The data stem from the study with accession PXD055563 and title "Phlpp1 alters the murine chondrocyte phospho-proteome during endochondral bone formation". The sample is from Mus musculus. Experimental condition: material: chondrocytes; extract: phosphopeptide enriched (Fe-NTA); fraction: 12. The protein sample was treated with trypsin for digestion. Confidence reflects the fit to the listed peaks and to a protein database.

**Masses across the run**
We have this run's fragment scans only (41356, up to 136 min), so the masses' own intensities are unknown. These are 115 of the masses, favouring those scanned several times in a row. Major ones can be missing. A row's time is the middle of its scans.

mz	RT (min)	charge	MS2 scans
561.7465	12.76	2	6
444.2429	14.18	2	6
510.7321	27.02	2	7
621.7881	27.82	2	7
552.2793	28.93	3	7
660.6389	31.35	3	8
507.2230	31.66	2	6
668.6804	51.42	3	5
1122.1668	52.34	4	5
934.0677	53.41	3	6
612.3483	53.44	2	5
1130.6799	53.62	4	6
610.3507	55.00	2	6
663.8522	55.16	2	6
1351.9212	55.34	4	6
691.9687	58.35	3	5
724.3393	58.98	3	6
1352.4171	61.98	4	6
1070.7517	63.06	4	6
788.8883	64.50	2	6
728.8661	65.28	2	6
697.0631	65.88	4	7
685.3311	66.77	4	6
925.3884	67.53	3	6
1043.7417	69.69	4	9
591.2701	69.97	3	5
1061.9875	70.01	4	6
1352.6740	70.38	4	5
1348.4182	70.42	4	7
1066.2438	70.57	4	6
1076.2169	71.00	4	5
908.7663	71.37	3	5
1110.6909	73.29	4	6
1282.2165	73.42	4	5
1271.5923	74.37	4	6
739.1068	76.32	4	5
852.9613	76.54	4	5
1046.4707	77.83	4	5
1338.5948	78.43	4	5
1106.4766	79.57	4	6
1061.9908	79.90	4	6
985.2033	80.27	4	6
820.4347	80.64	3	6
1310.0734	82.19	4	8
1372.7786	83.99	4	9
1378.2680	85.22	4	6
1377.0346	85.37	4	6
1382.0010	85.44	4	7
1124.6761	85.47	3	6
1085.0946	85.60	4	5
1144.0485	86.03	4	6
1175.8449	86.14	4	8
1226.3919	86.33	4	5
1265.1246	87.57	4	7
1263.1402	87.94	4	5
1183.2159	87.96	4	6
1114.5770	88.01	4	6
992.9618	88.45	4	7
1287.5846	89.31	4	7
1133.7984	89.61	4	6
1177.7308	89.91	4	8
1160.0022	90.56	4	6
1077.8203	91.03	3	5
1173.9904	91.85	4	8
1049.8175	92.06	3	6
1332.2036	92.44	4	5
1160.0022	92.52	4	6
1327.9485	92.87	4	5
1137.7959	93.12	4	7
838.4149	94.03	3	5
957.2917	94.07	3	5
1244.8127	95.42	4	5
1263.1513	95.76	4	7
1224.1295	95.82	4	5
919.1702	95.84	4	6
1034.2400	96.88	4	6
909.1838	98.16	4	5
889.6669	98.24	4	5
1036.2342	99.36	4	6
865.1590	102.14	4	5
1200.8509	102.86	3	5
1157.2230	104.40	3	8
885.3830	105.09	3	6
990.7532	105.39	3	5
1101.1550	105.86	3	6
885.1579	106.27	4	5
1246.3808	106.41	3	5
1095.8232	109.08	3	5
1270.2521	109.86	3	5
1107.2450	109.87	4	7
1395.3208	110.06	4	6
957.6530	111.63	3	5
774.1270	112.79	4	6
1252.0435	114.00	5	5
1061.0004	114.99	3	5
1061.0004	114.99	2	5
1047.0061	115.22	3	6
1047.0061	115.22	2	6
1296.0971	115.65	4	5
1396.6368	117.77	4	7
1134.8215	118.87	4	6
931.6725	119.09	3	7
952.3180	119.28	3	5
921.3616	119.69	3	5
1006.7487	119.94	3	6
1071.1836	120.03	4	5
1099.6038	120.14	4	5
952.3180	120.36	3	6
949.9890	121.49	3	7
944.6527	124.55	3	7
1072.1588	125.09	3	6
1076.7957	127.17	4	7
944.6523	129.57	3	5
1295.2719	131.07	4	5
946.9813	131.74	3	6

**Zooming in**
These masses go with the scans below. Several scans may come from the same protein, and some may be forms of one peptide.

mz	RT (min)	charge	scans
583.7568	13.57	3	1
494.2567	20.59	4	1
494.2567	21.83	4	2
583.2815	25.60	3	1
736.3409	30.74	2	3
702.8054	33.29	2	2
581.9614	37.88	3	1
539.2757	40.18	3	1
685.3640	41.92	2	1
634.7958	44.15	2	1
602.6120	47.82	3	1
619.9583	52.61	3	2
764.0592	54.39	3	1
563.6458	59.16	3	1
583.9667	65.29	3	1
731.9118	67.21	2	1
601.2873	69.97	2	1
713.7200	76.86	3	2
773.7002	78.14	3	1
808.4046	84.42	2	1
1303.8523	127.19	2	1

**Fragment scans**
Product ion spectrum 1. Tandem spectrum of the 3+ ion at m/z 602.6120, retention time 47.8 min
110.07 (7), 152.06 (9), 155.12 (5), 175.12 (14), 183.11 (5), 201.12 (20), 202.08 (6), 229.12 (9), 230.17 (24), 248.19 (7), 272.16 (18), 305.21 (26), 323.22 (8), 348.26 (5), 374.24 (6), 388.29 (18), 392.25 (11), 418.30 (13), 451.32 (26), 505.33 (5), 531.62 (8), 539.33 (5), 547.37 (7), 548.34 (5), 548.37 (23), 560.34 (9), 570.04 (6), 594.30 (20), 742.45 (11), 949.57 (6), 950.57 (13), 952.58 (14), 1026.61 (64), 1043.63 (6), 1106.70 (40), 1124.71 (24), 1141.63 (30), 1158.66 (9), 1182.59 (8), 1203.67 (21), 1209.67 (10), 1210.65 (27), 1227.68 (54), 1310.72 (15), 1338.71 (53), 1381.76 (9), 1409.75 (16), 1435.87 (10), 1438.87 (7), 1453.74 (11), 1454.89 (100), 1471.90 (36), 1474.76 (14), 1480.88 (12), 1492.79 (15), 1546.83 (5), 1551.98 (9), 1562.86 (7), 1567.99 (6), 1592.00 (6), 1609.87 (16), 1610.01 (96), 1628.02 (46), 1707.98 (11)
Marked peaks: {"y2-H3PO4": 201.12, "y3-H3PO4": 272.16, "whole tag": 305.21, "b1": 392.25, "b3": 594.30, "b4": 1026.61, "b5": 1141.63, "b6-H3PO4": 1210.65, "b7-H3PO4": 1338.71, "b8-H3PO4": 1409.75}
First choice: [TMTpro]-SSDK[TMTpro]DS[Phospho]QAT[Phospho]V (99%)
Source protein: Solute carrier family 23 member 2 (Slc23a2, Q9EPR4)

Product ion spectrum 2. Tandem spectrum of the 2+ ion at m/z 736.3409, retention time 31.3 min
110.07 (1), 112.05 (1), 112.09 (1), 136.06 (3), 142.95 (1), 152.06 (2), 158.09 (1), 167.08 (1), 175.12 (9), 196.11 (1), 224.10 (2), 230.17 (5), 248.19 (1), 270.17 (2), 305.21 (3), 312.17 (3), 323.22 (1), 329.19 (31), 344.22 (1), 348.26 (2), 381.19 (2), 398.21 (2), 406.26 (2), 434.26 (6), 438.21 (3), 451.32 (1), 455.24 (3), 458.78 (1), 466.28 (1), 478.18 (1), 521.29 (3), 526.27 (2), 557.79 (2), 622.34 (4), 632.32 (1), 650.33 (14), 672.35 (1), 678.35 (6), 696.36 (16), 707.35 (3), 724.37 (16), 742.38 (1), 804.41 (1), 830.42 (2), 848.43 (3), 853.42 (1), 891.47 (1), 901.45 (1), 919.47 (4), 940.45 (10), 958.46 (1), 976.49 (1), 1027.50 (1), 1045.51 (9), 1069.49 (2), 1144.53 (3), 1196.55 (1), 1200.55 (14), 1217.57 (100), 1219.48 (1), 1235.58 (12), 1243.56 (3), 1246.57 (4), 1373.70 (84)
Marked peaks: {"imm. R-NH3": 112.09, "y1-NH3": 158.09, "y1": 175.12, "whole tag": 305.21, "y3-NH3": 312.17, "y3": 329.19, "y4-H3PO4": 398.21, "a1": 406.26, "b1": 434.26, "y5-H3PO4": 455.24, "y4-H2O": 478.18, "b2": 521.29, "y6-H3PO4": 526.27, "a3": 622.34, "b3-H2O": 632.32, "b3": 650.33, "y8-H3PO4": 724.37, "b5-H2O": 830.42, "b5": 848.43, "y9-H3PO4": 853.42, "a6": 891.47, "b6-H2O": 901.45, "b6": 919.47, "y10-H3PO4": 940.45, "b7": 976.49, "b8-H3PO4": 1045.51}
First choice: [TMTpro]-ESEPTAGS[Phospho]PGR (99%)
Source protein: Wilms tumor protein 1-interacting protein (Wtip, Q7TQJ8)

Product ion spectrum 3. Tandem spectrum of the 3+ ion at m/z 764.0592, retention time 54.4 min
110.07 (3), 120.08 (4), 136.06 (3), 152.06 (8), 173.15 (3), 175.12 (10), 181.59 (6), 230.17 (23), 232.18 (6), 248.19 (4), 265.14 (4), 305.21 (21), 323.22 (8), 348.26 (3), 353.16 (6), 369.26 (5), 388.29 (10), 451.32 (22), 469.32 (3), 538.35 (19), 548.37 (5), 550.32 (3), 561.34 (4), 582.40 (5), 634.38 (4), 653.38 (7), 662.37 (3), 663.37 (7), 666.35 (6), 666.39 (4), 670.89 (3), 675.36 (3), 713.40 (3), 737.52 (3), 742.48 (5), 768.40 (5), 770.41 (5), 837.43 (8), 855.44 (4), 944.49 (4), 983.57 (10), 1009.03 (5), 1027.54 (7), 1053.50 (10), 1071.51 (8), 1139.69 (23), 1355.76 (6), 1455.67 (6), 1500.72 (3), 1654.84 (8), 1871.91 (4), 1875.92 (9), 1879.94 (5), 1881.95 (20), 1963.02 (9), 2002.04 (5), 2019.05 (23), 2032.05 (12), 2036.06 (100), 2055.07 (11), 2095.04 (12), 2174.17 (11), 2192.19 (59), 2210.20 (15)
Marked peaks: {"whole tag": 305.21, "b1++": 369.26, "y1": 451.32, "b3++": 469.32, "y2": 538.35, "b5-H2O++": 561.34, "y3": 653.38, "b1": 737.52, "y4": 768.40, "b9-H3PO4++": 770.41, "y5-H3PO4": 837.43, "y7-H3PO4": 1053.50, "b5": 1139.69, "b7": 1355.76, "y11-H3PO4": 1455.67, "b10-H3PO4": 1654.84}
First choice: [TMTpro]-K[TMTpro]SLSDSES[Phospho]DDSK[TMTpro] (50%); or [TMTpro]-K[TMTpro]SLSDS[Phospho]ESDDSK[TMTpro] (25%); or [TMTpro]-K[TMTpro]SLS[Phospho]DSESDDSK[TMTpro] (20%)
Source protein: Chromobox protein homolog 3 (Cbx3, P23198)

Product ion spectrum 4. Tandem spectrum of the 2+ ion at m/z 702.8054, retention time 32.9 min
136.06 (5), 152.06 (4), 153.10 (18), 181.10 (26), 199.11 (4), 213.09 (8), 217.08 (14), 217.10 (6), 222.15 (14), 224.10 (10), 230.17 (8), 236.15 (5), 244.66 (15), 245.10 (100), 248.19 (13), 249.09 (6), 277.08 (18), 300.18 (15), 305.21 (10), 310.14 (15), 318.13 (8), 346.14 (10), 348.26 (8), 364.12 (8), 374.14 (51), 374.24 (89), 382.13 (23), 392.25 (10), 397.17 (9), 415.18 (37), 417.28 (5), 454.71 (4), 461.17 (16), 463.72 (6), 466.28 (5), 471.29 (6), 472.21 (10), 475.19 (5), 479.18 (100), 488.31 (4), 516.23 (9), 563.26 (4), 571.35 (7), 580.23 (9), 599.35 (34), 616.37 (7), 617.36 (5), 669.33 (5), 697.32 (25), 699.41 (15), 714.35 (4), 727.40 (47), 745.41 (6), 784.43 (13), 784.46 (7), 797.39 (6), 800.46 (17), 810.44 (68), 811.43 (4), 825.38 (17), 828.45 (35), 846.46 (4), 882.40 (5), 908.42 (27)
Marked peaks: {"y2-H2O": 217.08, "whole tag": 305.21, "y3-CH4SO": 318.13, "int TPM[Oxidation]": 346.14, "y3-H2O": 364.12, "int PM[Oxidation]E": 374.14, "y3": 382.13, "y4-CH4SO": 415.18, "y4-H2O": 461.17, "b2-H3PO4": 471.29, "b1": 472.21, "int TPM[Oxidation]E": 475.19, "y4": 479.18, "y5-CH4SO": 516.23, "y5": 580.23, "b3-H3PO4": 599.35, "a3": 669.33, "b3": 697.32, "b4-H3PO4": 727.40, "a4": 797.39, "b4": 825.38, "b5-H3PO4": 828.45, "b5-H2O": 908.42}
First choice: [TMTpro]-S[Phospho]PQQTPM[Oxidation]ES (99%)
Source protein: Periodic tryptophan protein 1 homolog (Pwp1, Q99LL5)

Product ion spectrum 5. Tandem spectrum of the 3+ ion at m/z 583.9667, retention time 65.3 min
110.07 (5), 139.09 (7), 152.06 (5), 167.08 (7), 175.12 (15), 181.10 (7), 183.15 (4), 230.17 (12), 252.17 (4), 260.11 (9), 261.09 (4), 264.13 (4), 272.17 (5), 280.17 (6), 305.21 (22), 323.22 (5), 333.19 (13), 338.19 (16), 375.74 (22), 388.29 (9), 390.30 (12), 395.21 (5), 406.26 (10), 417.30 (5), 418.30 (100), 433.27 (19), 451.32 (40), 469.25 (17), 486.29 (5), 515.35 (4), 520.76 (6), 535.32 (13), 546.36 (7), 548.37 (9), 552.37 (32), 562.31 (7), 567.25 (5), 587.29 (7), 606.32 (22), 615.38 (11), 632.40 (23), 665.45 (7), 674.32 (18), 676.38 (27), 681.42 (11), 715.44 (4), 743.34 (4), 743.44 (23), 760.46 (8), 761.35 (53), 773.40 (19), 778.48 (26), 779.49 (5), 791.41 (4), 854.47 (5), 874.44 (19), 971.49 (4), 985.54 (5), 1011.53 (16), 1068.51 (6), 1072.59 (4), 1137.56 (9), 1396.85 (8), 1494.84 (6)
Marked peaks: {"imm. H": 110.07, "y1": 175.12, "whole tag": 305.21, "a1": 390.30, "b1": 418.30, "b2": 515.35, "y10-H3PO4++": 520.76, "y5": 587.29, "y6": 674.32, "b4-H3PO4": 681.42, "y7-H2O": 743.34, "y7": 761.35, "b5-H3PO4": 778.48, "y8": 874.44, "y9": 971.49, "y11-H3PO4": 1137.56}
First choice: [TMTpro]-LPPS[Phospho]PLSSSTSHR (99%)
Source protein: Zinc finger CCCH-type antiviral protein 1 (Zc3hav1, Q3UPF5)

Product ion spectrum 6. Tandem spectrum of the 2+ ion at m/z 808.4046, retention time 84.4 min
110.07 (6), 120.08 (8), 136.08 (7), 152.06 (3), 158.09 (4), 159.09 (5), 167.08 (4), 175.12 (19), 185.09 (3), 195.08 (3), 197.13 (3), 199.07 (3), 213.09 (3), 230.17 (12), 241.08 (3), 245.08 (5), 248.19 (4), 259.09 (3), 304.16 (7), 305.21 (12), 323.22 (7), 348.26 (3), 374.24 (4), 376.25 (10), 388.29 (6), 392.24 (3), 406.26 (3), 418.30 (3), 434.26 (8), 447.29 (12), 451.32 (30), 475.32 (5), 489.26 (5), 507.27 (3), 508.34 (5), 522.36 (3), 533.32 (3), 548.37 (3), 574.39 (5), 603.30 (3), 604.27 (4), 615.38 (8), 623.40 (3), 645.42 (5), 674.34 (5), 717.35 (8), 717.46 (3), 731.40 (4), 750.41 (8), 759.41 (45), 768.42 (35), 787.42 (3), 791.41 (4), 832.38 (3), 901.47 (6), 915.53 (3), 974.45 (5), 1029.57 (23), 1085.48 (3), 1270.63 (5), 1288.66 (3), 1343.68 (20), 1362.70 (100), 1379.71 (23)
Marked peaks: {"y1-NH3": 158.09, "y1": 175.12, "y2": 304.16, "whole tag": 305.21, "b2-H3PO4": 489.26, "b3-H3PO4": 603.30, "b4-H3PO4": 674.34, "y6": 731.40, "p-H3PO4++": 759.41, "b5-H3PO4": 787.42, "b6-H3PO4": 901.47, "y8": 915.53, "y9": 1029.57}
First choice: [TMTpro]-S[Phospho]DNALNLVTER (99%)
Source protein: Prickle-like protein 1 (Prickle1, Q3U5C7)

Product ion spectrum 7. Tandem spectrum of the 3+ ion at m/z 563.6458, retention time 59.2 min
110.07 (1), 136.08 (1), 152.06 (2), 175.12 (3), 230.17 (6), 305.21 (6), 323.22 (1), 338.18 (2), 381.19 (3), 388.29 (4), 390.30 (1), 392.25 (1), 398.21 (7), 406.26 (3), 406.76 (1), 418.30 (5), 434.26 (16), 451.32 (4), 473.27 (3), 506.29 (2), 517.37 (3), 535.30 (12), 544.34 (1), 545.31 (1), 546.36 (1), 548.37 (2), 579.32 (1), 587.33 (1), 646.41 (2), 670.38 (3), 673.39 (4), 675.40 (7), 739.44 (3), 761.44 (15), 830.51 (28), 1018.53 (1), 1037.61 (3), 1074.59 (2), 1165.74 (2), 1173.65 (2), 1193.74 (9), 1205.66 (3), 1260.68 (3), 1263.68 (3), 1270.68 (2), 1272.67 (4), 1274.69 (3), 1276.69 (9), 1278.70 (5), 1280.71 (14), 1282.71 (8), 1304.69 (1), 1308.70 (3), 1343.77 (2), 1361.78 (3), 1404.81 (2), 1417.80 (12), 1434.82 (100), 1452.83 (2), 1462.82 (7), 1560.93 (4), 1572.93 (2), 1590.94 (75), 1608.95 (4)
Marked peaks: {"y1": 175.12, "whole tag": 305.21, "a1": 390.30, "y4-H3PO4": 398.21, "b1": 418.30, "y6-H3PO4++": 473.27, "b2": 517.37, "y8-H3PO4++": 587.33, "b3": 646.41, "b4": 761.44, "y5-H3PO4": 830.51, "y7-H3PO4": 1074.59, "a5": 1165.74, "y8-H3PO4": 1173.65, "b5": 1193.74}
First choice: [TMTpro]-LVEDK[TMTpro]PGS[Phospho]R (99%)
Source protein: Serine/arginine-rich splicing factor 4 (Srsf4, Q8VE97)

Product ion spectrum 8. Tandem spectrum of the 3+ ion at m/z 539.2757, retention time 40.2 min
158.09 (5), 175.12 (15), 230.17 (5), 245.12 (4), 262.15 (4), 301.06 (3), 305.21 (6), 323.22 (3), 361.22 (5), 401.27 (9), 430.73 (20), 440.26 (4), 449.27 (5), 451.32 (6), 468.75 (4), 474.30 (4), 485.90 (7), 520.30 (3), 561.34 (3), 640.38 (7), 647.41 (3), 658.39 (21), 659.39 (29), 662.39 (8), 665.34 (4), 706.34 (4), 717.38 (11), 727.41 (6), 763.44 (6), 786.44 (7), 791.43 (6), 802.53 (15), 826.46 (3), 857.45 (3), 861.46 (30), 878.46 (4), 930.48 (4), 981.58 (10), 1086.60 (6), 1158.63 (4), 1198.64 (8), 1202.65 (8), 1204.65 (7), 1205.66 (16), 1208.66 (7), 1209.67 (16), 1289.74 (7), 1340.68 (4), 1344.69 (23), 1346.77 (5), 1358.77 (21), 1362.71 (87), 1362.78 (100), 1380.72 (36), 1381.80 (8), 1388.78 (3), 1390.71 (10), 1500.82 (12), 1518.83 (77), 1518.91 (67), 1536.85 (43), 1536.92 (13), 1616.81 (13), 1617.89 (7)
Marked peaks: {"y1-NH3": 158.09, "y1": 175.12, "y2-NH3": 245.12, "y2": 262.15, "whole tag": 305.21, "y3": 361.22, "b6-H3PO4++": 430.73, "b2": 449.27, "y4": 474.30, "y5": 561.34, "y6-H2O": 640.38, "y6": 658.39, "b4": 662.39, "y7-H3PO4": 727.41, "a5": 763.44, "b5": 791.43}
First choice: [TMTpro]-GSGRES[Phospho]PSLVSR (90%)
Source protein: Ataxin-2-like protein (Atxn2l, Q7TQH0)

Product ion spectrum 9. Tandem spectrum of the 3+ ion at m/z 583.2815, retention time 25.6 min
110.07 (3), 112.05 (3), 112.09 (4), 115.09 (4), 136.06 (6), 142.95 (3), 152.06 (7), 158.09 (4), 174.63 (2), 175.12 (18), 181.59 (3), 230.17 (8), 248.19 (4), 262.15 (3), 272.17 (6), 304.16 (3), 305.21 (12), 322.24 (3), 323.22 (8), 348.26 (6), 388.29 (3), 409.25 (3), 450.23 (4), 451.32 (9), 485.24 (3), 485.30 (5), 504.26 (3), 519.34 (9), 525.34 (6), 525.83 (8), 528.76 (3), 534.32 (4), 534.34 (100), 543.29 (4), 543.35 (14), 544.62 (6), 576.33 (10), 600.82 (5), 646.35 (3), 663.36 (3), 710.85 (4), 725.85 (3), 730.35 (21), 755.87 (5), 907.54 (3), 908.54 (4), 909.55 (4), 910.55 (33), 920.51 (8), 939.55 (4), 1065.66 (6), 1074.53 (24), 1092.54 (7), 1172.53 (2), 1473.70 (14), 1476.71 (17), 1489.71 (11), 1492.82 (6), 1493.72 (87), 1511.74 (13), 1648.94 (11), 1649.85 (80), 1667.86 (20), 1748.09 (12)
Marked peaks: {"imm. R-NH3": 112.09, "y1-NH3": 158.09, "y1": 175.12, "y2": 262.15, "whole tag": 305.21, "y4": 450.23, "b3": 576.33, "b9-H3PO4++": 600.82, "b4": 663.36, "y7-H3PO4": 730.35, "b6": 920.51, "y10-H3PO4": 1074.53}
First choice: [TMTpro]-GVDSTRPNS[Phospho]TSSR (90%)
Source protein: Autism susceptibility gene 2 protein homolog (Auts2, A0A087WPF7)

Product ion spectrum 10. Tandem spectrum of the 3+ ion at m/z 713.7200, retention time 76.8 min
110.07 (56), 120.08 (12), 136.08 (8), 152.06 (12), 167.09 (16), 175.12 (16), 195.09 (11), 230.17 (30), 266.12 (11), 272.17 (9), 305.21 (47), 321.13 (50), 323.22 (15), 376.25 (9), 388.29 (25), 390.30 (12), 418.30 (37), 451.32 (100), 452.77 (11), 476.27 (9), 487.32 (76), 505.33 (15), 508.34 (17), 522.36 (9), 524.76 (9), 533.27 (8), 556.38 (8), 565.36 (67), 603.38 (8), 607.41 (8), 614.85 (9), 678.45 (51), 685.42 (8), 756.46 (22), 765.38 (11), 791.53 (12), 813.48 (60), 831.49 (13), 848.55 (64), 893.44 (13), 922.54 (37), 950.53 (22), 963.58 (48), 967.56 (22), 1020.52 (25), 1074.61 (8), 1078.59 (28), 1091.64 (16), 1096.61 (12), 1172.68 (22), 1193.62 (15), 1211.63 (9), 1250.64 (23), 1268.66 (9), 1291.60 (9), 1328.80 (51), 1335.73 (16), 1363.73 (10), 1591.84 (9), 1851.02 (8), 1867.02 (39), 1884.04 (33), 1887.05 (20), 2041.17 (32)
Marked peaks: {"imm. H": 110.07, "int GH-CO": 167.09, "int GH": 195.09, "int HQ": 266.12, "whole tag": 305.21, "a1": 390.30, "b1": 418.30, "y1": 451.32, "b2-H2O": 487.32, "b2": 505.33, "b7++": 524.76, "y2": 565.36, "y8++": 614.85, "y3": 678.45, "b4-H3PO4": 685.42, "b5-H3PO4": 756.46, "b4-H2O": 765.38, "y4": 791.53, "b6-H3PO4": 813.48, "y5": 848.55, "b6-H2O": 893.44, "b7-H3PO4": 950.53, "y6": 963.58, "y7-NH3": 1074.61, "b8-H3PO4": 1078.59, "y7": 1091.64, "b9-H3PO4": 1193.62, "b10-H3PO4": 1250.64, "b9": 1291.60, "b11-H3PO4": 1363.73}
First choice: [TMTpro]-ISPT[Phospho]AGHQN[Deamidated]GLLNK[TMTpro] (90%)
Source protein: Autism susceptibility gene 2 protein homolog (Auts2, A0A087WPF7)

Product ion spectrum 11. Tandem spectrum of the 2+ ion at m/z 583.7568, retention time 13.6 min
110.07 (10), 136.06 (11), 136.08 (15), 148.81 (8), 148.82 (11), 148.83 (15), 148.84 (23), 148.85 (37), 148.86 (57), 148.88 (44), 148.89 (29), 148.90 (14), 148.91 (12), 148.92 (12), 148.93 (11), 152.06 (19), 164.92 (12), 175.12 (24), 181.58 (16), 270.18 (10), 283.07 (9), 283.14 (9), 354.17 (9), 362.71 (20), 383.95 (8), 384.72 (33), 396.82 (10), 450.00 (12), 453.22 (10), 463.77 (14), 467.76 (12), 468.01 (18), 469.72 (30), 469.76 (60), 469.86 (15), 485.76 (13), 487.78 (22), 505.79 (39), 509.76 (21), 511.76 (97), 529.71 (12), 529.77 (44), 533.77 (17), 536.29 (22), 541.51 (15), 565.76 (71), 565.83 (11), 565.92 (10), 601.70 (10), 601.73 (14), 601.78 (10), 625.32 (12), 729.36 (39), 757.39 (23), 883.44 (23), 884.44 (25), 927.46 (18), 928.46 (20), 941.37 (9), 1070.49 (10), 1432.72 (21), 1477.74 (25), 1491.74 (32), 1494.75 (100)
Marked peaks: nothing assigned
First choice: not identified

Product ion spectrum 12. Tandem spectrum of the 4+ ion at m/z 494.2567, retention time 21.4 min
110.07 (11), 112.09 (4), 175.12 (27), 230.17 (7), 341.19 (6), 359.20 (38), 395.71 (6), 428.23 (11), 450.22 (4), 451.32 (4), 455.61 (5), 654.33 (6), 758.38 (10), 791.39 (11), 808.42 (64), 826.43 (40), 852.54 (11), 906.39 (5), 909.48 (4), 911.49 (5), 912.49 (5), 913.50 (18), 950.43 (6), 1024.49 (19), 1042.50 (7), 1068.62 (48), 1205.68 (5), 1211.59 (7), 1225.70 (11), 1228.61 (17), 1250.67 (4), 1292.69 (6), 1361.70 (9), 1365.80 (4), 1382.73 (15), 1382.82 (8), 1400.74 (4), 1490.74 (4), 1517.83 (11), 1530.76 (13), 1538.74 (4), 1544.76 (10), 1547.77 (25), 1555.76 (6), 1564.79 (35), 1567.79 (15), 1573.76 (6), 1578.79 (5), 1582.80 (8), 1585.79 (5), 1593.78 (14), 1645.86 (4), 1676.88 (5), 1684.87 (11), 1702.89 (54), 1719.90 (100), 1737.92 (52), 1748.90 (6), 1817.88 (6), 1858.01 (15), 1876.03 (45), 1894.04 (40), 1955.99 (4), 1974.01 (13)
Marked peaks: {"imm. H": 110.07, "imm. R-NH3": 112.09, "y1": 175.12, "y3-H2O": 341.19, "y3": 359.20, "y4-H3PO4": 428.23, "b2": 852.54, "y7": 906.39, "y9-H3PO4": 1024.49, "b4": 1068.62, "b5": 1205.68, "b8-H3PO4": 1517.83, "p": 1974.01}
First choice: [TMTpro]-K[TMTpro]DTDHSRS[Phospho]PSR (85%); or [TMTpro]-K[TMTpro]DTDHSRSPS[Phospho]R (10%)
Source protein: Serine/arginine-rich splicing factor 4 (Srsf4, Q8VE97)

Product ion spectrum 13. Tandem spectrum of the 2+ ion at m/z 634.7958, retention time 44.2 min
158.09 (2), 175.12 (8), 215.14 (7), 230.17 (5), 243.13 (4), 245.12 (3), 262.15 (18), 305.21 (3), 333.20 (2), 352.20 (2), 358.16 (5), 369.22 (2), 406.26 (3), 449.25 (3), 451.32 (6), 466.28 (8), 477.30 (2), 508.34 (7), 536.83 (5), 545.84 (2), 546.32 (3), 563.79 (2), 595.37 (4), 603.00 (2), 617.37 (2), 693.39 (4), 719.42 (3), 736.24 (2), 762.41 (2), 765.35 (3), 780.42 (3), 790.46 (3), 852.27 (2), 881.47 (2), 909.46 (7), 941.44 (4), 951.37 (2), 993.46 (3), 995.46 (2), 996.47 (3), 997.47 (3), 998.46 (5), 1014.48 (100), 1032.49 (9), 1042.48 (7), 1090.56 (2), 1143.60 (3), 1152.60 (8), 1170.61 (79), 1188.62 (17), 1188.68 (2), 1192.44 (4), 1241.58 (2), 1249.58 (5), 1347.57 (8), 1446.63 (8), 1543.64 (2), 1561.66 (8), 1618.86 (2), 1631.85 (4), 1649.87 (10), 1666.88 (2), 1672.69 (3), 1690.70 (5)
Marked peaks: {"y1-NH3": 158.09, "y1": 175.12, "y2-NH3": 245.12, "y2": 262.15, "whole tag": 305.21, "b1": 406.26, "b2": 477.30, "b3-H3PO4": 546.32, "b4-H3PO4": 693.39, "y7-H3PO4": 765.35, "b5-H3PO4": 780.42, "b6-H3PO4": 909.46}
First choice: [TMTpro]-TAS[Phospho]FSESR (75%); or [TMTpro]-TASFS[Phospho]ESR (15%)
Source protein: ATP-citrate synthase (Acly, Q91V92)

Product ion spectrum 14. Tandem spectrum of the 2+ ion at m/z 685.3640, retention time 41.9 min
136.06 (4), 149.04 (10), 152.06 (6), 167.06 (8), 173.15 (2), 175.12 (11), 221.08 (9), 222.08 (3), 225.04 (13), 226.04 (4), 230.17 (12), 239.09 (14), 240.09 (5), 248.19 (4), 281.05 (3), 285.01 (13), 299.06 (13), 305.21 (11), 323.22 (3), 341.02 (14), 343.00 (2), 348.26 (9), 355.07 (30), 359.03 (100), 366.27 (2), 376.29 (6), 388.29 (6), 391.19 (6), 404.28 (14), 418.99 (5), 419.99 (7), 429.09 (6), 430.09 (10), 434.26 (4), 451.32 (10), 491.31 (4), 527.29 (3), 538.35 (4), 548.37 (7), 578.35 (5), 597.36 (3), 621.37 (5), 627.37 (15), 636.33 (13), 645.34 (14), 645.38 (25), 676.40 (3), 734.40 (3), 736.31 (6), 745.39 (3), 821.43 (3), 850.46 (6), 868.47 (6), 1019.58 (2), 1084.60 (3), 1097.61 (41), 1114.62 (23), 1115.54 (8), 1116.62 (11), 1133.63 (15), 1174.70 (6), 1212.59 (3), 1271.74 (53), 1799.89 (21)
Marked peaks: {"whole tag": 305.21, "a1": 376.29, "b1": 404.28, "y1": 451.32, "b2": 491.31, "y2": 538.35, "b3": 578.35, "b5-H3PO4": 734.40, "b6-H3PO4": 821.43, "y6-H3PO4": 868.47}
First choice: [TMTpro]-VSSS[Phospho]SSK[TMTpro] (50%); or [TMTpro]-VSSSS[Phospho]SK[TMTpro] (35%)
Source protein: a variant or close relative of Serine/arginine-rich splicing factor 4 (Srsf4, Q8VE97)

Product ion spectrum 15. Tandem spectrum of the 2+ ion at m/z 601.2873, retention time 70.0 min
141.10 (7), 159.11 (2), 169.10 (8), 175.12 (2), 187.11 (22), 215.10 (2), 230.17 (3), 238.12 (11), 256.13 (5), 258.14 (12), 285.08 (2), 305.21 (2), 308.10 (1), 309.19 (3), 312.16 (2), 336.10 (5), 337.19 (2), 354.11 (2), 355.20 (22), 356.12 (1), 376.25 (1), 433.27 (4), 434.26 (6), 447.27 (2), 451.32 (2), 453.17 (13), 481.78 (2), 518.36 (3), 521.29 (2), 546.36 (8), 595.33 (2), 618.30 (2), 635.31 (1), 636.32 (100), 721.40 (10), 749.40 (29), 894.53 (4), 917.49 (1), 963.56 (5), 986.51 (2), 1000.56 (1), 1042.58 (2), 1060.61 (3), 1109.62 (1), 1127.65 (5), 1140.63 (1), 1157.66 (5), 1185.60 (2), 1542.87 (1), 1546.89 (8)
Marked peaks: {"int PA-CO": 141.10, "int PA": 169.10, "y2-H3PO4": 187.11, "y3-H3PO4": 258.14, "y2": 285.08, "whole tag": 305.21, "int PAS[Phospho]": 336.10, "y4-H3PO4": 355.20, "y3": 356.12, "b1": 434.26, "y4": 453.17, "b2": 521.29, "b3-H2O": 618.30, "b3": 636.32, "a4": 721.40, "b4": 749.40, "b6": 917.49, "b7-H3PO4": 986.51}
First choice: [TMTpro]-ESDIPAS[Phospho]V (99%)
Source protein: Protein farnesyltransferase/geranylgeranyltransferase type-1 subunit alpha (Fnta, Q61239)

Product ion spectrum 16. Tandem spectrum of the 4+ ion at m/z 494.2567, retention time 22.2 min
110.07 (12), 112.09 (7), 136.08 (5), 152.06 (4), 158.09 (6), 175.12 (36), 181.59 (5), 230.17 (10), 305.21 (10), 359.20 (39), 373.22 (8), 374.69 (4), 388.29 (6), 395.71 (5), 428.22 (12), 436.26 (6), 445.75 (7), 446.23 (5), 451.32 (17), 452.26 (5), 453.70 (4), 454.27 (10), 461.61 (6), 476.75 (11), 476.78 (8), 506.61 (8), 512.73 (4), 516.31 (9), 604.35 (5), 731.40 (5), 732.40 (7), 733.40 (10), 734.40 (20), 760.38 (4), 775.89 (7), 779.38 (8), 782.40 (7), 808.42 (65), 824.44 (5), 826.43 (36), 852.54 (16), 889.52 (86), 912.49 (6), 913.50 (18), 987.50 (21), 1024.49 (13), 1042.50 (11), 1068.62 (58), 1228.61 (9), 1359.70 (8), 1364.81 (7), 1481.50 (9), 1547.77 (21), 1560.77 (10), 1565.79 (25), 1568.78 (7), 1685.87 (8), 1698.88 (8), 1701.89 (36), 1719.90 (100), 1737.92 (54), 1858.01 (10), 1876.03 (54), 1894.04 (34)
Marked peaks: {"imm. H": 110.07, "imm. R-NH3": 112.09, "y1-NH3": 158.09, "y1": 175.12, "whole tag": 305.21, "y3": 359.20, "y4-H3PO4": 428.22, "y7++": 453.70, "b2": 852.54, "p++": 987.50, "y9-H3PO4": 1024.49, "b4": 1068.62}
First choice: [TMTpro]-K[TMTpro]DTDHSRS[Phospho]PSR (45%); or [TMTpro]-K[TMTpro]DTDHS[Phospho]RSPSR (25%); or [TMTpro]-K[TMTpro]DTDHSRSPS[Phospho]R (20%); or [TMTpro]-K[TMTpro]DT[Phospho]DHSRSPSR (10%)
Source protein: Serine/arginine-rich splicing factor 4 (Srsf4, Q8VE97)

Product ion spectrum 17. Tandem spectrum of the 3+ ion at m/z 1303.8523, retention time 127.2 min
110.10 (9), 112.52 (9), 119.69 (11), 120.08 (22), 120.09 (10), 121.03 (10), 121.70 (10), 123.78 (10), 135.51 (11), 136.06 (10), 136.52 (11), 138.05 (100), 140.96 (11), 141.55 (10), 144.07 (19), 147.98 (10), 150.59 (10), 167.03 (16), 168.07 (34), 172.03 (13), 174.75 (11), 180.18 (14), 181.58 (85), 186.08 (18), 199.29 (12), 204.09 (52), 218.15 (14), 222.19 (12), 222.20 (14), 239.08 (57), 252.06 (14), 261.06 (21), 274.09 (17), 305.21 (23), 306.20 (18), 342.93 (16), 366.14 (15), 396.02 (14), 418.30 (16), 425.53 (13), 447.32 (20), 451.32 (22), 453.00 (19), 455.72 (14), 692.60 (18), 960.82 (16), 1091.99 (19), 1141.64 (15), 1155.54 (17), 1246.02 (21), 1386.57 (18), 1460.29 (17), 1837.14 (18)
Marked peaks: nothing assigned
First choice: unknown

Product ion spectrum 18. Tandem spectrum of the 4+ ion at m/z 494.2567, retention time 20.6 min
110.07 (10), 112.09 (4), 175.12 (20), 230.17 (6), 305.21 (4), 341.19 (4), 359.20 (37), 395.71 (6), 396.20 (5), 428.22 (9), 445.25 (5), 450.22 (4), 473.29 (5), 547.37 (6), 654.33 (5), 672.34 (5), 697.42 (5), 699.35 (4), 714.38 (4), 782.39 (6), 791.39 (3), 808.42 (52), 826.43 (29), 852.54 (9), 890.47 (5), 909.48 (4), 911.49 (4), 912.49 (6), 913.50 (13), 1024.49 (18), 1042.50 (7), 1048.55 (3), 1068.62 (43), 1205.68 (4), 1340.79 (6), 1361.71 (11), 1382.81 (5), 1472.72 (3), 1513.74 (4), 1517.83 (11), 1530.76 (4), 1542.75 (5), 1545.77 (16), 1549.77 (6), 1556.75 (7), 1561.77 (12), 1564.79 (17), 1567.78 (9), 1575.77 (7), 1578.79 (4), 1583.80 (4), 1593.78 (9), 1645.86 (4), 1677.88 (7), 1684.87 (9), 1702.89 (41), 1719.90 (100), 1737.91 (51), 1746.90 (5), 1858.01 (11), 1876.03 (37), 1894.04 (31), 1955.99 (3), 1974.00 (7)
The same precursor as scan 12. Recurring here: that scan's b2, b4, b5, y1 and y3.
Marked peaks: {"imm. H": 110.07, "imm. R-NH3": 112.09, "y1": 175.12, "whole tag": 305.21, "y3-H2O": 341.19, "y3": 359.20, "y4-H3PO4": 428.22, "b2": 852.54, "y9-H3PO4": 1024.49, "b4": 1068.62, "b5": 1205.68, "b8-H3PO4": 1517.83, "p": 1974.00}
First choice: [TMTpro]-K[TMTpro]DTDHSRS[Phospho]PSR (75%); or [TMTpro]-K[TMTpro]DTDHSRSPS[Phospho]R (10%); or [TMTpro]-K[TMTpro]DT[Phospho]DHSRSPSR (10%)
Source protein: Serine/arginine-rich splicing factor 4 (Srsf4, Q8VE97)

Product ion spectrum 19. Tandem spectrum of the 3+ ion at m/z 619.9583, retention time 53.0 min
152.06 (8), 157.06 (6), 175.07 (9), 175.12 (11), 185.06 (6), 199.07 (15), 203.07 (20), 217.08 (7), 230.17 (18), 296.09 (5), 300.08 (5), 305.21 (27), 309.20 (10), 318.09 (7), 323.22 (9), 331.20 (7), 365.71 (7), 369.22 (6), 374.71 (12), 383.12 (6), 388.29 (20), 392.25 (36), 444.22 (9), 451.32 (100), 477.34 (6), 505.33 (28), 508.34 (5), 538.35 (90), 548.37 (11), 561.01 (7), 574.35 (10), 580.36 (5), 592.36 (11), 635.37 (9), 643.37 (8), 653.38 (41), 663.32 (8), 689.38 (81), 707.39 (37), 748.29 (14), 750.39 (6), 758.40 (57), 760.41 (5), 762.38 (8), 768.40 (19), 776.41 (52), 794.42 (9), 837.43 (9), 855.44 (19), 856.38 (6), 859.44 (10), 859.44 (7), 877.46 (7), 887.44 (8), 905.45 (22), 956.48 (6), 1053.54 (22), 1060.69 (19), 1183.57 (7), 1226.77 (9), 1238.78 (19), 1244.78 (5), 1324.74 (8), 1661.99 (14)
Marked peaks: {"int SD-CO": 175.07, "int SD-H2O": 185.06, "int ES-H2O": 199.07, "int SD": 203.07, "int ES": 217.08, "int SDD-H2O": 300.08, "whole tag": 305.21, "int SDD": 318.09, "b1": 392.25, "y1": 451.32, "a2": 477.34, "b2": 505.33, "y2": 538.35, "b3-H2O": 574.35, "b3": 592.36, "y3-H2O": 635.37, "y3": 653.38, "b4-H2O": 689.38, "b4": 707.39, "y4-H2O": 750.39, "y4": 768.40, "b5-H3PO4": 776.41, "y5-H2O": 837.43, "y5": 855.44, "b5-H2O": 856.38, "b6-H3PO4": 905.45}
First choice: [TMTpro]-SLSDS[Phospho]ESDDSK[TMTpro] (70%); or [TMTpro]-SLSDSES[Phospho]DDSK[TMTpro] (25%)
Source protein: Chromobox protein homolog 3 (Cbx3, P23198)

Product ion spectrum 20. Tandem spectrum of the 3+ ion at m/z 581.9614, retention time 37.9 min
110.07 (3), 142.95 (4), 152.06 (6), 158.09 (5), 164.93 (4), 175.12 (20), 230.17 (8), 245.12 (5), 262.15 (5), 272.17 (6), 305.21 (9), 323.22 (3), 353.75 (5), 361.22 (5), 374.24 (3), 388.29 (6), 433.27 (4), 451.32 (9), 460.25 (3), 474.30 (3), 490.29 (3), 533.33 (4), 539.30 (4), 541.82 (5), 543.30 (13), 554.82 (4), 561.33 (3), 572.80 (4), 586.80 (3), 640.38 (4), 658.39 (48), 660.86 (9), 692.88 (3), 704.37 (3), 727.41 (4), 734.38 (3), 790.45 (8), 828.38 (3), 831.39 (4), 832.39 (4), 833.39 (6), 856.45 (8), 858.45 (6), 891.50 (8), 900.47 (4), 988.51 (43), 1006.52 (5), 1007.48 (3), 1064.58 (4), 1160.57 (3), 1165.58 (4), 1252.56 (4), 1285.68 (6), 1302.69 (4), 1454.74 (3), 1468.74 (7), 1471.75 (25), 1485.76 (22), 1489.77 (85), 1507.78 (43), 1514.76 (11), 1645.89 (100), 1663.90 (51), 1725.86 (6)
Against scan 8, this peptide measures about 128.06 Da heavier. The peaks in common include scan 8's y1, y2, y3, y4, y5 and y6. Shifted by that mass: scan 8's b4 to 790.45 (b5 here).
Marked peaks: {"y1-NH3": 158.09, "y1": 175.12, "y2-NH3": 245.12, "y2": 262.15, "whole tag": 305.21, "y3": 361.22, "b1": 433.27, "b6++": 460.25, "y4": 474.30, "b2": 490.29, "y5": 561.33, "b9-H3PO4++": 586.80, "y6-H2O": 640.38, "y6": 658.39, "b11-H3PO4++": 692.88, "y7-H3PO4": 727.41, "b5": 790.45, "y8-H3PO4": 856.45, "b7-H3PO4": 988.51, "b9-H2O": 1252.56, "b10-H3PO4": 1285.68}
First choice: [TMTpro]-QGSGRES[Phospho]PSLVSR (99%)
Source protein: Ataxin-2-like protein (Atxn2l, Q7TQH0)

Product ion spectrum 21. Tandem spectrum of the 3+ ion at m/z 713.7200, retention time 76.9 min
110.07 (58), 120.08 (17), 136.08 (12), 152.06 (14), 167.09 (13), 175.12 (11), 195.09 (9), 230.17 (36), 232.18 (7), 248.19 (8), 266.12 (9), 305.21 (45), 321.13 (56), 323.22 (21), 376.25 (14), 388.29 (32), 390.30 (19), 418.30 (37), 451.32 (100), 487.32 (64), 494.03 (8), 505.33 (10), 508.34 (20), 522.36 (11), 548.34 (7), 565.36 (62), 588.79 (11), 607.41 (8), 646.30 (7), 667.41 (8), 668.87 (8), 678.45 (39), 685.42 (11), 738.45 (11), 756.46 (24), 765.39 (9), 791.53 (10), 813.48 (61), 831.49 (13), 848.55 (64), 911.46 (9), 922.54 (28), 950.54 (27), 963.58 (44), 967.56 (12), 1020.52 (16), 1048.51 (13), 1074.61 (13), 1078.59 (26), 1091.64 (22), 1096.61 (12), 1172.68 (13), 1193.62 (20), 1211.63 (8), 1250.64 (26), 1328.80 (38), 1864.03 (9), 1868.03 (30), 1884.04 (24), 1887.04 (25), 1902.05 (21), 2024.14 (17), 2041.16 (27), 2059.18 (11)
The same precursor as scan 10 and at about the same time. Recurring here: scan 10's b2, y1, y2, y3, y4, y5, y6 and y7.
Marked peaks: {"imm. H": 110.07, "int GH-CO": 167.09, "int GH": 195.09, "int HQ": 266.12, "whole tag": 305.21, "a1": 390.30, "b1": 418.30, "y1": 451.32, "b2-H2O": 487.32, "b2": 505.33, "y2-NH3": 548.34, "y2": 565.36, "b8++": 588.79, "b9++": 646.30, "y3": 678.45, "b4-H3PO4": 685.42, "b5-H3PO4": 756.46, "b4-H2O": 765.39, "y4": 791.53, "b6-H3PO4": 813.48, "y5": 848.55, "b6": 911.46, "b7-H3PO4": 950.54, "y6": 963.58, "a7": 1020.52, "b7": 1048.51, "y7-NH3": 1074.61, "b8-H3PO4": 1078.59, "y7": 1091.64, "b9-H3PO4": 1193.62, "b10-H3PO4": 1250.64}
First choice: [TMTpro]-ISPT[Phospho]AGHQN[Deamidated]GLLNK[TMTpro] (90%)
Source protein: Autism susceptibility gene 2 protein homolog (Auts2, A0A087WPF7)

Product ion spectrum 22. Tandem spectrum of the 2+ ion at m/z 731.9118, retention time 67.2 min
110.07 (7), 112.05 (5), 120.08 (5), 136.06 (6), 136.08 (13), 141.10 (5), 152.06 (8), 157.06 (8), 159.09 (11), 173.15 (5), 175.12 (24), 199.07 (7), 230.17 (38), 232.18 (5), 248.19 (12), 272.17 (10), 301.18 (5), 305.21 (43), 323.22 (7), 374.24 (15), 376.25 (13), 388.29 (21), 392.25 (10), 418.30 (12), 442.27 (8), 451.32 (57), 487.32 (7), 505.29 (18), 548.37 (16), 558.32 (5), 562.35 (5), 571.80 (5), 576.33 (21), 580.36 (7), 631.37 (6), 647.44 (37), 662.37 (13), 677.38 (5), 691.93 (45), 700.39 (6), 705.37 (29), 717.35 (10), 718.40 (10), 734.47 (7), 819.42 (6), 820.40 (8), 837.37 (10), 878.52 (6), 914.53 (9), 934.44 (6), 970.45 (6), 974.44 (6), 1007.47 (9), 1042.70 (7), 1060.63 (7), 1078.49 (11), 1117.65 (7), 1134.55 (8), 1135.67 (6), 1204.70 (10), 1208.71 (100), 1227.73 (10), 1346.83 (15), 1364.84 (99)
Marked peaks: {"whole tag": 305.21, "b1": 392.25, "y1": 451.32, "b2-H2O": 487.32, "b3": 562.35, "b4-H3PO4": 631.37, "y3": 647.44, "b5-H3PO4": 718.40, "y4": 734.47, "b7-H3PO4": 914.53}
First choice: [TMTpro]-SLGS[Phospho]SPVK[TMTpro] (80%); or [TMTpro]-S[Phospho]LGSSPVK[TMTpro] (10%); or [TMTpro]-SLGSS[Phospho]PVK[TMTpro] (5%)
Source protein: Retroelement silencing factor 1 (Resf1, Q5DTW7)

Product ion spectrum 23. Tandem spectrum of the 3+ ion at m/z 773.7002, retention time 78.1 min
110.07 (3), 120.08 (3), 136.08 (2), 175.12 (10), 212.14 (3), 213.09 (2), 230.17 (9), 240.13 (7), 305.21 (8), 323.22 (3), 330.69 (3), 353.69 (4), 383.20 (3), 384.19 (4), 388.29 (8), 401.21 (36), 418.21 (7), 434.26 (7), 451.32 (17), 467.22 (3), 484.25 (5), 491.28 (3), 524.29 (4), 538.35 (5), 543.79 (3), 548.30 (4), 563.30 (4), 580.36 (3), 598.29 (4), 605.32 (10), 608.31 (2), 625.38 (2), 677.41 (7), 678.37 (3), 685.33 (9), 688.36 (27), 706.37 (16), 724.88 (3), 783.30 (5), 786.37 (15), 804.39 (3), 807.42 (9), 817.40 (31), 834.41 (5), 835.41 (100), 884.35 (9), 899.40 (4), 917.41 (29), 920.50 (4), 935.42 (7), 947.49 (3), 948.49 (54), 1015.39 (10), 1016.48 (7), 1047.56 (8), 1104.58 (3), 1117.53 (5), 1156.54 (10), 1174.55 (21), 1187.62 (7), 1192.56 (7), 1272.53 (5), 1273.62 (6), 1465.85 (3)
Marked peaks: {"y1": 175.12, "whole tag": 305.21, "y3-H2O": 383.20, "y3-NH3": 384.19, "y3": 401.21, "b1": 434.26, "y4-H3PO4": 484.25, "b2": 491.28, "b3": 548.30, "y5-H3PO4": 598.29, "b4": 605.32, "a5": 678.37, "y6-H3PO4": 685.33, "b5-H2O": 688.36, "b5": 706.37, "y6": 783.30, "y7-H3PO4": 786.37, "a6": 807.42, "b6-H2O": 817.40, "b6": 835.41, "y7": 884.35, "y8-H3PO4": 917.41, "a7": 920.50, "b7": 948.49, "y8": 1015.39, "y9-H3PO4": 1016.48, "b8": 1047.56, "b9": 1104.58, "y10-H3PO4": 1117.53, "y11-H3PO4": 1174.55, "b10-H2O": 1187.62, "y11": 1272.53, "y12-H3PO4": 1273.62}
First choice: [TMTpro]-EGGGTELVGTVMTSNT[Phospho]PER (99%)
Source protein: Zinc finger protein 827 (Znf827, Q505G8)

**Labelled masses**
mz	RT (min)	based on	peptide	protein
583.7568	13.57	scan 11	unknown	-
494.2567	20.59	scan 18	[TMTpro]-K[TMTpro]DTDHSRS[Phospho]PSR (site uncertain)	Srsf4
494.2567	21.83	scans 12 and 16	[TMTpro]-K[TMTpro]DTDHSRS[Phospho]PSR (site uncertain)	Srsf4
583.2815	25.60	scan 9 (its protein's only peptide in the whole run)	[TMTpro]-GVDSTRPNS[Phospho]TSSR	Auts2 (rests on one peptide)
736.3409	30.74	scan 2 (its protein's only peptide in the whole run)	[TMTpro]-ESEPTAGS[Phospho]PGR	Wtip (rests on one peptide)
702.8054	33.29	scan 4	[TMTpro]-S[Phospho]PQQTPM[Oxidation]ES	Pwp1
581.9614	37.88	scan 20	[TMTpro]-QGSGRES[Phospho]PSLVSR	Atxn2l
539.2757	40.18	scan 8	[TMTpro]-GSGRES[Phospho]PSLVSR	Atxn2l
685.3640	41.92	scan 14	[TMTpro]-VSSS[Phospho]SSK[TMTpro] (site uncertain)	a variant or close relative of Srsf4
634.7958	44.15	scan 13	[TMTpro]-TAS[Phospho]FSESR (site uncertain)	Acly
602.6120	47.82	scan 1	[TMTpro]-SSDK[TMTpro]DS[Phospho]QAT[Phospho]V	Slc23a2
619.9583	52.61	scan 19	[TMTpro]-SLSDS[Phospho]ESDDSK[TMTpro] (site uncertain)	Cbx3
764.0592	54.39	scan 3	[TMTpro]-K[TMTpro]SLSDSES[Phospho]DDSK[TMTpro] (site uncertain)	Cbx3
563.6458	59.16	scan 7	[TMTpro]-LVEDK[TMTpro]PGS[Phospho]R	Srsf4
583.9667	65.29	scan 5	[TMTpro]-LPPS[Phospho]PLSSSTSHR	Zc3hav1
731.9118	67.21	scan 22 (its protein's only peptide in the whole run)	[TMTpro]-SLGS[Phospho]SPVK[TMTpro] (site uncertain)	Resf1 (rests on one peptide)
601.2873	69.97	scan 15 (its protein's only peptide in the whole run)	[TMTpro]-ESDIPAS[Phospho]V	Fnta (rests on one peptide)
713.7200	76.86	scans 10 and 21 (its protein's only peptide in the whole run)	[TMTpro]-ISPT[Phospho]AGHQN[Deamidated]GLLNK[TMTpro]	Auts2 (rests on one peptide)
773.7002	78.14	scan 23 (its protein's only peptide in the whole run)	[TMTpro]-EGGGTELVGTVMTSNT[Phospho]PER	Znf827 (rests on one peptide)
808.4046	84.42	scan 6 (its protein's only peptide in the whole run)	[TMTpro]-S[Phospho]DNALNLVTER	Prickle1 (rests on one peptide)
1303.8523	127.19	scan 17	unknown	-

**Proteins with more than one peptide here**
- Scans 3 and 19: 2 peptides of Chromobox protein homolog 3 (Cbx3, P23198). These scans cover residues 92-103 of its 183 residues.
- Scans 7, 12, 14, 16 and 18: 3 peptides of Serine/arginine-rich splicing factor 4 (Srsf4, Q8VE97) or of its close relatives.
- Scans 8 and 20: 2 peptides of Ataxin-2-like protein (Atxn2l, Q7TQH0). These scans cover residues 331-343 of its 1049 residues.
- Scans 9, 10 and 21: 2 peptides of Autism susceptibility gene 2 protein homolog (Auts2, A0A087WPF7). These scans cover residues 948-960 and 1199-1212 of its 1261 residues.